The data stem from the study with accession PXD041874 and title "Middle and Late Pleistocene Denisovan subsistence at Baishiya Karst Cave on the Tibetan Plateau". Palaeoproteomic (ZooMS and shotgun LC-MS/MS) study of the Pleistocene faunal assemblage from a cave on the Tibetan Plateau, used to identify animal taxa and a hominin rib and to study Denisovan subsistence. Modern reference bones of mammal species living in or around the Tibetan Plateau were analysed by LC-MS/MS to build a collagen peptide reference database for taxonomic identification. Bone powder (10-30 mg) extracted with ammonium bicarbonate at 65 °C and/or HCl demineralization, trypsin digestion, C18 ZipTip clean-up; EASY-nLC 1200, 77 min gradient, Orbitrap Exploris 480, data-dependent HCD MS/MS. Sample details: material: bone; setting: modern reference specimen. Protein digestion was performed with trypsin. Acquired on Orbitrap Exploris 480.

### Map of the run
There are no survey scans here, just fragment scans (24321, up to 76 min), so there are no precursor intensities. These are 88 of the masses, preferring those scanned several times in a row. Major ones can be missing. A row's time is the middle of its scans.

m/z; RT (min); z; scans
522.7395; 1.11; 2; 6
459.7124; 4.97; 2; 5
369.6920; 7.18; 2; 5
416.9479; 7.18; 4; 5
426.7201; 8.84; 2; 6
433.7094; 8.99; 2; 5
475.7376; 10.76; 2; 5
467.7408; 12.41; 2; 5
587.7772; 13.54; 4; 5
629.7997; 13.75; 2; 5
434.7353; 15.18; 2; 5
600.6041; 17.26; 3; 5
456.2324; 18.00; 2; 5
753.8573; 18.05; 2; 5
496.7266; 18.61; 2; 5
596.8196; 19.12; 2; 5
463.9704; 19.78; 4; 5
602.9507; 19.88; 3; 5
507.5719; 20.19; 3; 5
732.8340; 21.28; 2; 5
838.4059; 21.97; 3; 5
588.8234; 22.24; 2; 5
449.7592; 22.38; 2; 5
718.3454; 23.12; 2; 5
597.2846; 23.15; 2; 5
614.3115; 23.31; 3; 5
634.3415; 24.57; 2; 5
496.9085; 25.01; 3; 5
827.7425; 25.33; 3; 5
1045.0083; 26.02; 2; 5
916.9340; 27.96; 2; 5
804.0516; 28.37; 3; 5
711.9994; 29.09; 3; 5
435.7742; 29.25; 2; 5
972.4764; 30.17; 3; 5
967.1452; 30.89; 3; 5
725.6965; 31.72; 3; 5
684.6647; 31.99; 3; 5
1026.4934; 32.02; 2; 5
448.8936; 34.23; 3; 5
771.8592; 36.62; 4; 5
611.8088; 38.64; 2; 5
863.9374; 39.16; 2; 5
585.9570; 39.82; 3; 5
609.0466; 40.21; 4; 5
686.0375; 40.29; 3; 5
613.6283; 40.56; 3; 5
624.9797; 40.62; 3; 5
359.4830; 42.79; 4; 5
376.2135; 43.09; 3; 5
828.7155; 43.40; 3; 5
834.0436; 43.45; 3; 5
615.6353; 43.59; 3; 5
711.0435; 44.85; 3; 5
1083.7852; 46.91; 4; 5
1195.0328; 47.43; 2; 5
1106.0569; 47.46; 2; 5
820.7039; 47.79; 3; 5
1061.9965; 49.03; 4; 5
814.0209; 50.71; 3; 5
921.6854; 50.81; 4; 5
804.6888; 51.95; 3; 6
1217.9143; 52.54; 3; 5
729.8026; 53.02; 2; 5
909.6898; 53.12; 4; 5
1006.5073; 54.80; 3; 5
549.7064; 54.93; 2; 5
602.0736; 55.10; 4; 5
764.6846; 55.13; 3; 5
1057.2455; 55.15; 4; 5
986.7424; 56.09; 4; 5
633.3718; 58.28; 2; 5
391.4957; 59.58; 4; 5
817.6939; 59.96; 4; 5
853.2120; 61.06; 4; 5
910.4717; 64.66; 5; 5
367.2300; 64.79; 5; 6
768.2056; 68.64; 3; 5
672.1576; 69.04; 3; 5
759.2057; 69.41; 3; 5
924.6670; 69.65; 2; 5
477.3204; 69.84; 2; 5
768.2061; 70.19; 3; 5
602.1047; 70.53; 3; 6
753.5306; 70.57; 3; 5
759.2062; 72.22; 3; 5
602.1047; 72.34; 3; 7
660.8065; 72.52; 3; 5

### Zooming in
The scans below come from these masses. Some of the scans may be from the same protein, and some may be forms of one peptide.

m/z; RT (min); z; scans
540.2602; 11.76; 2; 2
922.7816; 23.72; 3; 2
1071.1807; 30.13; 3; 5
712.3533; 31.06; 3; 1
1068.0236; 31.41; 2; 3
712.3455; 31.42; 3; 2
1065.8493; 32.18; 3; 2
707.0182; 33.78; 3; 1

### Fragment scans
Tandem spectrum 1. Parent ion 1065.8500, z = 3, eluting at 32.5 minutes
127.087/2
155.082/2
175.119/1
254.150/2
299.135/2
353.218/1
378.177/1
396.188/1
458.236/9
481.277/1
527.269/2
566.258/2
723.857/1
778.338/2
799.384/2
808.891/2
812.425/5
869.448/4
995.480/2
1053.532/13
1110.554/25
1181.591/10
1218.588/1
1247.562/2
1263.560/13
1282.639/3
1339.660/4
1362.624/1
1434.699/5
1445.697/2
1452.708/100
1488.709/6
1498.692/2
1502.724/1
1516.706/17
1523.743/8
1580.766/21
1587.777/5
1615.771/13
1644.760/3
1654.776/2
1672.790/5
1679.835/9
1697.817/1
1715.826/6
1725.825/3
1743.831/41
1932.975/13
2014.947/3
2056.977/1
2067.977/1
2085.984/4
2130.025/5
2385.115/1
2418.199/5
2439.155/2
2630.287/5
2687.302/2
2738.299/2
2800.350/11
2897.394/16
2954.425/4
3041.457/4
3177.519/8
Top hit: GPSGPP(ox)GPDGNKGEPGVVGAP(ox)GTAGPSGPSGLPGER
Match confidence: 0.90
Peak annotations: 127.087 a2, 155.082 b2, 175.119 y1, 254.150 internal PGV, 299.135 b4, 353.218 internal PGVV, 378.177 b5-H2O, 396.188 b5, 458.236 y4, 481.277 internal PGVVGA, 527.269 y11 2+, 566.258 b7, 778.338 b9, 799.384 b18-H2O 2+, 812.425 y8, 869.448 y9, 1053.532 y11, 1110.554 y12, 1181.591 y13, 1263.560 b14, 1282.639 y14, 1339.660 y15, 1434.699 y16-H2O, 1452.708 y16, 1488.709 a17, 1498.692 b17-H2O, 1516.706 b17, 1523.743 y17, 1580.766 y18, 1587.777 a18, 1615.771 b18, 1654.776 b19-H2O, 1672.790 b19, 1679.835 y19, 1715.826 a20, 1725.825 b20-H2O, 1743.831 b20, 1932.975 y22, 2014.947 b23, 2067.977 b24-H2O, 2085.984 b24, 2418.199 y27, 2630.287 y29, 2687.302 y30, 2738.299 b32, 2800.350 y31, 2897.394 y32, 2954.425 y33, 3041.457 y34

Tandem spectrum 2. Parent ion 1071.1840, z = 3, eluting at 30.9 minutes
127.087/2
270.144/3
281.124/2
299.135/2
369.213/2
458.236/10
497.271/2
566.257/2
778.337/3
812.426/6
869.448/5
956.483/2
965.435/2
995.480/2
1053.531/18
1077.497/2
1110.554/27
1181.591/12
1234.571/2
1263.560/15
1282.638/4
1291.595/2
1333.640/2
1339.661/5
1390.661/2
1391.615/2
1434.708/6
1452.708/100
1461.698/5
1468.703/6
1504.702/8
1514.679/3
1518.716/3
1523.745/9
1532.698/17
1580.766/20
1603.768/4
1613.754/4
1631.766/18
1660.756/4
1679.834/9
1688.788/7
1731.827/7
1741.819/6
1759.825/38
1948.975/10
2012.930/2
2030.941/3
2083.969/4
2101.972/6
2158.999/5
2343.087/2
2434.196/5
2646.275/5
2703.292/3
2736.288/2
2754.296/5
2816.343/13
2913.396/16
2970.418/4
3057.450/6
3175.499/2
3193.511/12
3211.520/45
Against scan 1, this peptide measures about 16.00 Da heavier. The peaks in common include that scan's y12, y13, y14, y15, y16, y17, y18 and y19. Moved by the same mass: scan 1's b17 to 1532.698, b18 to 1631.766, b19 to 1688.788, b20 to 1759.825, b23 to 2030.941.
Top hit: GPSGPP(ox)GPDGNKGEP(ox)GVVGAP(ox)GTAGPSGPSGLPGER
Match confidence: 0.70
Peak annotations: 127.087 a2, 270.144 internal P(ox)GV, 281.124 b4-H2O, 299.135 b4, 369.213 internal P(ox)GVV, 458.236 y4, 497.271 internal P(ox)GVVGA, 566.257 b7, 778.337 b9, 812.426 y8, 869.448 y9, 956.483 y10, 1053.531 y11, 1077.497 b12, 1110.554 y12, 1181.591 y13, 1263.560 b14, 1282.638 y14, 1339.661 y15, 1434.708 y16-H2O, 1452.708 y16, 1504.702 a17, 1514.679 b17-H2O, 1523.745 y17, 1532.698 b17, 1580.766 y18, 1603.768 a18, 1613.754 b18-H2O, 1631.766 b18, 1679.834 y19, 1688.788 b19, 1731.827 a20, 1741.819 b20-H2O, 1759.825 b20, 1948.975 y22, 2012.930 b23-H2O, 2030.941 b23, 2083.969 b24-H2O, 2101.972 b24, 2158.999 b25, 2343.087 b27, 2434.196 y27, 2646.275 y29, 2703.292 y30, 2736.288 b32-H2O, 2754.296 b32, 2816.343 y31, 2913.396 y32, 2970.418 y33, 3057.450 y34, 3211.520 parent

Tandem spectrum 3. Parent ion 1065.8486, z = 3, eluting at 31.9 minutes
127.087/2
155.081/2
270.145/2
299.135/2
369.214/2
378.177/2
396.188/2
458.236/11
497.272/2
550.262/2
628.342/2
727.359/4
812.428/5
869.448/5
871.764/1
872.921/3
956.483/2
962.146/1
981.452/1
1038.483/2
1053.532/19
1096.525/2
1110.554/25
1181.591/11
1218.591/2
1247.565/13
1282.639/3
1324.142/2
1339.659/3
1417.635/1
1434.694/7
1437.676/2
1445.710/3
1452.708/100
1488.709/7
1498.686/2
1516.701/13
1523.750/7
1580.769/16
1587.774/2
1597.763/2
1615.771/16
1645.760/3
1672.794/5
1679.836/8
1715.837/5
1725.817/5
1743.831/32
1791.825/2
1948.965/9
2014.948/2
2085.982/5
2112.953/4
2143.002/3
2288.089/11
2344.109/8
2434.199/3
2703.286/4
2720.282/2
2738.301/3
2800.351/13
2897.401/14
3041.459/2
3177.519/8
The same precursor as scan 1. A modification may sit on another residue here, which would move the fragments between the two sites. The peaks in common include that scan's y15, y16, y17, y18, y19, y31, y32 and y34.
Top hit: GPSGPPGPDGNKGEP(ox)GVVGAP(ox)GTAGPSGPSGLPGER
Match confidence: 0.75
Peak annotations: 127.087 a2, 155.081 b2, 270.145 internal P(ox)GV, 299.135 b4, 369.214 internal P(ox)GVV, 378.177 b5-H2O, 396.188 b5, 458.236 y4, 497.272 internal P(ox)GVVGA, 550.262 b7, 628.342 y6, 812.428 y8, 869.448 y9, 956.483 y10, 1053.532 y11, 1110.554 y12, 1181.591 y13, 1247.565 b14, 1282.639 y14, 1339.659 y15, 1417.635 b16, 1434.694 y16-H2O, 1437.676 b34-H2O 2+, 1452.708 y16, 1488.709 a17, 1498.686 b17-H2O, 1516.701 b17, 1523.750 y17, 1580.769 y18, 1587.774 a18, 1597.763 b18-H2O, 1615.771 b18, 1672.794 b19, 1679.836 y19, 1715.837 a20, 1725.817 b20-H2O, 1743.831 b20, 1948.965 y22, 2014.948 b23, 2085.982 b24, 2143.002 b25, 2434.199 y27, 2703.286 y30, 2720.282 b32-H2O, 2738.301 b32, 2800.351 y31, 2897.401 y32, 3041.459 y34

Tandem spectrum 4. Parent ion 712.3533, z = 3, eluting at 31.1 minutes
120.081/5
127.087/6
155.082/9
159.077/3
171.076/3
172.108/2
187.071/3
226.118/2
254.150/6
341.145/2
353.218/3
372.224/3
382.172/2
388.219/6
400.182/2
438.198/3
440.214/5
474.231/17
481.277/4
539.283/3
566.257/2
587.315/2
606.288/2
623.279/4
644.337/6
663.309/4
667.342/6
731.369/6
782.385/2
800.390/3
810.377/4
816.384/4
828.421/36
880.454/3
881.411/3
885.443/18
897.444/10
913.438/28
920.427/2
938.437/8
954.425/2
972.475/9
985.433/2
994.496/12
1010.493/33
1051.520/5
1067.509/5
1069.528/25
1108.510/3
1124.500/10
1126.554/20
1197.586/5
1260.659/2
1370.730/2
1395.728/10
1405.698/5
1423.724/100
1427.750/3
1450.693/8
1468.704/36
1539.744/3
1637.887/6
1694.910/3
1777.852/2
Top hit: GEPGVVGAP(ox)GTAGPSGPSGLP(ox)GER
Match confidence: 0.70
Peak annotations: 159.077 a2, 187.071 b2, 226.118 internal AGP, 254.150 internal PGV, 341.145 b4, 353.218 internal PGVV, 400.182 internal P(ox)GTAG, 440.214 b5, 474.231 y4, 481.277 internal PGVVGA, 539.283 b6, 587.315 y5, 644.337 y6, 667.342 b8, 731.369 y7, 828.421 y8, 885.443 y9, 972.475 y10, 1051.520 y11-H2O, 1069.528 y11, 1126.554 y12, 1197.586 y13, 1450.693 y16-H2O, 1468.704 y16, 1539.744 y17

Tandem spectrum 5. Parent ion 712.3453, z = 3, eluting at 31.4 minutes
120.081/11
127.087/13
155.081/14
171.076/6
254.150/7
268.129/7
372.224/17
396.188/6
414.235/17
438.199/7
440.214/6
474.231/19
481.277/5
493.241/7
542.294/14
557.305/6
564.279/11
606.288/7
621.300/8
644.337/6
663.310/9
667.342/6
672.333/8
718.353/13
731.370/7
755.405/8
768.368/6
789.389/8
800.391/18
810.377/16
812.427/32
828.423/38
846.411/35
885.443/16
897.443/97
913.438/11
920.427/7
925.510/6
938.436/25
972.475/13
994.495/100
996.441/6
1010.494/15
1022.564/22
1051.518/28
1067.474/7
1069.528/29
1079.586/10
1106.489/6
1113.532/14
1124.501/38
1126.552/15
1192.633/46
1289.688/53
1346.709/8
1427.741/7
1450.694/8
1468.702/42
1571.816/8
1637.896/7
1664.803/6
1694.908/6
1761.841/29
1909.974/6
Top hit: GEPGVVGAP(ox)GTAGPSGPSGLP(ox)GER
Match confidence: 0.35
Peak annotations: 254.150 internal PGV, 440.214 b5, 474.231 y4, 481.277 internal PGVVGA, 644.337 y6, 667.342 b8, 731.370 y7, 828.423 y8, 885.443 y9, 972.475 y10, 1051.518 y11-H2O, 1069.528 y11, 1126.552 y12, 1450.694 y16-H2O, 1468.702 y16

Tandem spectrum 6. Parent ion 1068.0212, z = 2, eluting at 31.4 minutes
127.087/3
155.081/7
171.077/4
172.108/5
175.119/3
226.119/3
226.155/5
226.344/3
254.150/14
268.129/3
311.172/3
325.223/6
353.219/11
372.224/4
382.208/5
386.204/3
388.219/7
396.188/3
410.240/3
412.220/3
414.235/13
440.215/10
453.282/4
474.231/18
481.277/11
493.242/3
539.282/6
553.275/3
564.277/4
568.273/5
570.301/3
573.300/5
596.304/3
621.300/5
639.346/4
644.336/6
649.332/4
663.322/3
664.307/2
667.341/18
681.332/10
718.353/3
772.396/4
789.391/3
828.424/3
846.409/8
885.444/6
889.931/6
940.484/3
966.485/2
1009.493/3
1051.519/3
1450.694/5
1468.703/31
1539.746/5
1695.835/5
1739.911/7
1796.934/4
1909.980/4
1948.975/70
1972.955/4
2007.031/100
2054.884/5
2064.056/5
Top hit: GEPGVVGAP(ox)GTAGPSGPSGLP(ox)GER
Match confidence: 0.35
Peak annotations: 175.119 y1, 226.119 internal AGP, 254.150 internal PGV, 353.219 internal PGVV, 410.240 internal PGVVG, 412.220 a5, 440.215 b5, 474.231 y4, 481.277 internal PGVVGA, 539.282 b6, 596.304 b7, 639.346 a8, 644.336 y6, 649.332 b8-H2O, 667.341 b8, 828.424 y8, 885.444 y9, 966.485 y22-NH3 2+, 1009.493 b12, 1051.519 y11-H2O, 1450.694 y16-H2O, 1468.703 y16, 1539.746 y17, 1695.835 y19, 1948.975 y22

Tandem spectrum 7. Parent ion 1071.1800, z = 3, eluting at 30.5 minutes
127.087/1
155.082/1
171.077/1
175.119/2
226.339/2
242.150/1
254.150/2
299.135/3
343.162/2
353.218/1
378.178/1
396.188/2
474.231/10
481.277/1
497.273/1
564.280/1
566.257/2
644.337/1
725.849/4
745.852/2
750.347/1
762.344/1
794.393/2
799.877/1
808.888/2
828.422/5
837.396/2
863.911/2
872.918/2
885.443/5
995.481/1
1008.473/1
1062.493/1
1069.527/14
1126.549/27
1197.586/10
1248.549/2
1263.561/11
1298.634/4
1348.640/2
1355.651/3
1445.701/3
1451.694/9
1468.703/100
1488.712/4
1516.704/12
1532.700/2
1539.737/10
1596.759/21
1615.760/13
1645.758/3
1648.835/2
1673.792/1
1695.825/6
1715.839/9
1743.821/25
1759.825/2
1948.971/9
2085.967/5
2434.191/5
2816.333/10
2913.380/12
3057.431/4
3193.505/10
Against scan 1, this peptide measures about 15.99 Da heavier. The peaks in common include scan 1's b5, b7, b14, b17, b18, b20, b24 and y1. Moved by the same mass: that scan's y4 to 474.231, y8 to 828.422, y9 to 885.443, y11 to 1069.527, y12 to 1126.549.
Top hit: GPSGPP(ox)GPDGNKGEPGVVGAP(ox)GTAGPSGPSGLP(ox)GER
Match confidence: 0.70
Peak annotations: 127.087 a2, 155.082 b2, 171.077 internal P(ox)G, 175.119 y1, 254.150 internal PGV, 299.135 b4, 343.162 internal AP(ox)GT, 353.218 internal PGVV, 378.178 b5-H2O, 396.188 b5, 474.231 y4, 481.277 internal PGVVGA, 566.257 b7, 644.337 y6, 725.849 y16-H2O 2+, 750.347 b17-NH3 2+, 799.877 b18-NH3 2+, 828.422 y8, 863.911 b20-NH3 2+, 885.443 y9, 1069.527 y11, 1126.549 y12, 1197.586 y13, 1263.561 b14, 1298.634 y14, 1355.651 y15, 1468.703 y16, 1488.712 a17, 1516.704 b17, 1539.737 y17, 1596.759 y18, 1615.760 b18, 1695.825 y19, 1715.839 a20, 1743.821 b20, 1948.971 y22, 2085.967 b24, 2434.191 y27, 2816.333 y31, 2913.380 y32, 3057.431 y34

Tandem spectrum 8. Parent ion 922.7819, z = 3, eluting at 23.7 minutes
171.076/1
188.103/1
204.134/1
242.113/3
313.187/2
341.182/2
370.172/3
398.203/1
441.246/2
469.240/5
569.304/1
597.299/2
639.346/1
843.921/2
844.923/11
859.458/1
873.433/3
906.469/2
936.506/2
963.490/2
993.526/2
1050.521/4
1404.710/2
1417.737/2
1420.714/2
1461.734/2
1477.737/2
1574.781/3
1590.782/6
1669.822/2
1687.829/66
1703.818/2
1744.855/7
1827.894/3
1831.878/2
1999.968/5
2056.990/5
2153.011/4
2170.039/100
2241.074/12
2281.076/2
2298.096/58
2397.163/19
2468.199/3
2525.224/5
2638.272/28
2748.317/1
Top hit: GAP(ox)GAVGAP(ox)GPAGANGDRGEAGPAGPAGPAGPR
Match confidence: 0.40
Peak annotations: 171.076 internal P(ox)G, 242.113 b3, 341.182 internal P(ox)GAV, 370.172 b5, 398.203 internal P(ox)GAVG, 441.246 a6, 469.240 b6, 569.304 a8, 597.299 b8, 1417.737 y16, 1703.818 y19, 1831.878 y21, 1999.968 y23, 2056.990 y24, 2153.011 y25-NH3, 2170.039 y25, 2241.074 y26, 2281.076 y27-NH3, 2298.096 y27, 2397.163 y28, 2468.199 y29, 2525.224 y30, 2638.272 y31

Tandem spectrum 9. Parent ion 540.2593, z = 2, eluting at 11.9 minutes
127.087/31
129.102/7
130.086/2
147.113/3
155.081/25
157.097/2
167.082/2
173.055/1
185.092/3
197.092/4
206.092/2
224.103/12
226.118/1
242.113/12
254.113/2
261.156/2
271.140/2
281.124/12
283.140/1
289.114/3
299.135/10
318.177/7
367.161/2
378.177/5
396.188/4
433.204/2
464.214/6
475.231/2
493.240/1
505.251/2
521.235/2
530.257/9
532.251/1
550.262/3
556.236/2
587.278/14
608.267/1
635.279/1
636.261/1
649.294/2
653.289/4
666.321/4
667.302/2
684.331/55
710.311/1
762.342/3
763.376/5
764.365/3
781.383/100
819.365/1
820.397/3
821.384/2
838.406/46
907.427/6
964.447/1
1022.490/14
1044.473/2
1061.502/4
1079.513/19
Against scan 1, this peptide measures about 2116.02 Da lighter. The peaks in common include scan 1's b2, b4 and b5. Moved by the same mass: that scan's y31 to 684.331 (y7 here), y32 to 781.383 (y8 here), y33 to 838.406 (y9 here).
Top hit: GPSGPPGPDGNK
Match confidence: 0.99
Peak annotations: 127.087 a2, 129.102 y1-H2O, 130.086 y1-NH3, 147.113 y1, 155.081 b2, 157.097 internal PS-CO, 167.082 internal PS-H2O, 173.055 internal DG, 185.092 internal PS, 224.103 b3-H2O, 242.113 b3, 261.156 y2, 271.140 a4, 281.124 b4-H2O, 299.135 b4, 318.177 y3, 367.161 internal PGPD, 378.177 b5-H2O, 396.188 b5, 433.204 y4, 464.214 internal PPGPD, 475.231 b6-H2O, 493.240 b6, 521.235 internal PPGPDG, 530.257 y5, 532.251 b7-H2O, 550.262 b7, 587.278 y6, 666.321 y7-H2O, 667.302 y7-NH3, 684.331 y7, 762.342 b9, 763.376 y8-H2O, 764.365 y8-NH3, 781.383 y8, 819.365 b10, 820.397 y9-H2O, 821.384 y9-NH3, 838.406 y9, 907.427 y10-H2O, 1022.490 y11, 1079.513 parent

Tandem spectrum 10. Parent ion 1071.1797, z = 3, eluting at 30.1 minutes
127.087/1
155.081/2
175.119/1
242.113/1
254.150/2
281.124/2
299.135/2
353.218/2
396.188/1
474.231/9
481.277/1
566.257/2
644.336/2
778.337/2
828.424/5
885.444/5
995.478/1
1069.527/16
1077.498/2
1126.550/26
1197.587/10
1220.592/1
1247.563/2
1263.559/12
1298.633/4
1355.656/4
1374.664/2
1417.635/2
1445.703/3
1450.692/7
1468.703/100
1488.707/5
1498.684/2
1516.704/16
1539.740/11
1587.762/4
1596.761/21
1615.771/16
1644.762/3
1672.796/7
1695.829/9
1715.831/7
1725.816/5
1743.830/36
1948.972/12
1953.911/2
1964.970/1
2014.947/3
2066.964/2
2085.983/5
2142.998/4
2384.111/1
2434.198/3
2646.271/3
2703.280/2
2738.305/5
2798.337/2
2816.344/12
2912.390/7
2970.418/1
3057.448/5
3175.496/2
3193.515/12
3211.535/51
Against scan 1, this peptide measures about 15.99 Da heavier. The peaks in common include that scan's b17, b18, b19, b20, b23, b24, b32 and y1. Shifted by that mass: that scan's y4 to 474.231, y8 to 828.424, y9 to 885.444, y11 to 1069.527, y12 to 1126.550.
Top hit: GPSGPP(ox)GPDGNKGEPGVVGAP(ox)GTAGPSGPSGLP(ox)GER
Match confidence: 0.75
Peak annotations: 127.087 a2, 155.081 b2, 175.119 y1, 242.113 b3, 254.150 internal PGV, 281.124 b4-H2O, 299.135 b4, 353.218 internal PGVV, 396.188 b5, 474.231 y4, 481.277 internal PGVVGA, 566.257 b7, 644.336 y6, 778.337 b9, 828.424 y8, 885.444 y9, 1069.527 y11, 1077.498 b12, 1126.550 y12, 1197.587 y13, 1263.559 b14, 1298.633 y14, 1355.656 y15, 1417.635 b16, 1450.692 y16-H2O, 1468.703 y16, 1488.707 a17, 1498.684 b17-H2O, 1516.704 b17, 1539.740 y17, 1596.761 y18, 1615.771 b18, 1672.796 b19, 1695.829 y19, 1715.831 a20, 1725.816 b20-H2O, 1743.830 b20, 1948.972 y22, 2014.947 b23, 2085.983 b24, 2142.998 b25, 2384.111 b28, 2434.198 y27, 2646.271 y29, 2703.280 y30, 2738.305 b32, 2798.337 y31-H2O, 2816.344 y31, 2970.418 y33, 3057.448 y34, 3211.535 parent

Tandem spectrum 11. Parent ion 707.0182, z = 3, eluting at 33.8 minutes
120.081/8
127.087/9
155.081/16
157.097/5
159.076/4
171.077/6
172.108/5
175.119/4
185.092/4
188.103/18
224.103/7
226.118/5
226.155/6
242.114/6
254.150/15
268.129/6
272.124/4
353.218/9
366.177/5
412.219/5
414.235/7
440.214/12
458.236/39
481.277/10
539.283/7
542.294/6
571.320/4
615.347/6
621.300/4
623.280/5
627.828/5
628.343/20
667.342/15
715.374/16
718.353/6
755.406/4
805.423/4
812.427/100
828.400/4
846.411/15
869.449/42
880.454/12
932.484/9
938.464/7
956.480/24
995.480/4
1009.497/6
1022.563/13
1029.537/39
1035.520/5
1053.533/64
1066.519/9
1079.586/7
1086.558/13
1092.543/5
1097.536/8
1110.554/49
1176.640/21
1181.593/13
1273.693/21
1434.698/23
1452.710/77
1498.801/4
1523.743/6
Against scan 1, this peptide measures about 1076.50 Da lighter. The peaks in common include scan 1's y4, y8, y9, y11, y12, y13, y16 and y17. Moved by the same mass: scan 1's b17 to 440.214 (b5 here), b18 to 539.283 (b6 here), b20 to 667.342 (b8 here), b23 to 938.464 (b11 here), b24 to 1009.497 (b12 here).
Top hit: GEPGVVGAP(ox)GTAGPSGPSGLPGER
Match confidence: 0.70
Peak annotations: 127.087 internal PG-CO, 155.081 internal PG, 157.097 internal GV, 159.076 a2, 171.077 internal P(ox)G, 175.119 y1, 185.092 internal AP(ox), 226.118 internal AGP, 242.114 internal GAP(ox), 254.150 internal PGV, 272.124 internal P(ox)GT, 353.218 internal PGVV, 412.219 a5, 440.214 b5, 458.236 y4, 481.277 internal PGVVGA, 539.283 b6, 571.320 y5, 628.343 y6, 667.342 b8, 715.374 y7, 812.427 y8, 869.449 y9, 938.464 b11, 956.480 y10, 1009.497 b12, 1035.520 y11-H2O, 1053.533 y11, 1066.519 b13, 1092.543 y12-H2O, 1110.554 y12, 1181.593 y13, 1434.698 y16-H2O, 1452.710 y16, 1523.743 y17

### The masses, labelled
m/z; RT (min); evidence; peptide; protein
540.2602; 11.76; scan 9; GPSGPPGPDGNK; COL1A2
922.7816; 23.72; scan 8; GAP(ox)GAVGAP(ox)GPAGANGDRGEAGPAGPAGPAGPR (only a guess); COL1A2, if the peptide is right
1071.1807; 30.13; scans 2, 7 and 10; GPSGPP(ox)GPDGNKGEPGVVGAP(ox)GTAGPSGPSGLP(ox)GER (uncertain); COL1A2, if the peptide is right
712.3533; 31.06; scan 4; GEPGVVGAP(ox)GTAGPSGPSGLP(ox)GER (uncertain); COL1A2, if the peptide is right
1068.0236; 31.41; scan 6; GEPGVVGAP(ox)GTAGPSGPSGLP(ox)GER (only a guess); COL1A2, if the peptide is right
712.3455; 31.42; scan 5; GEPGVVGAP(ox)GTAGPSGPSGLP(ox)GER (only a guess); COL1A2, if the peptide is right
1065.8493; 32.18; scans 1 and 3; GPSGPP(ox)GPDGNKGEPGVVGAP(ox)GTAGPSGPSGLPGER; COL1A2
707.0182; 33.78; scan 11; GEPGVVGAP(ox)GTAGPSGPSGLPGER (uncertain); COL1A2, if the peptide is right

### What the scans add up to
- Scans 1 and 9: 2 peptides of Collagen type I alpha 2 chain (COL1A2, A0A8C6E6G6, Moschus moschiferus). These scans cover residues 608-643 of its 1364 residues. Scans 2, 3, 4, 5, 6, 7, 8, 10 and 11 may belong here too.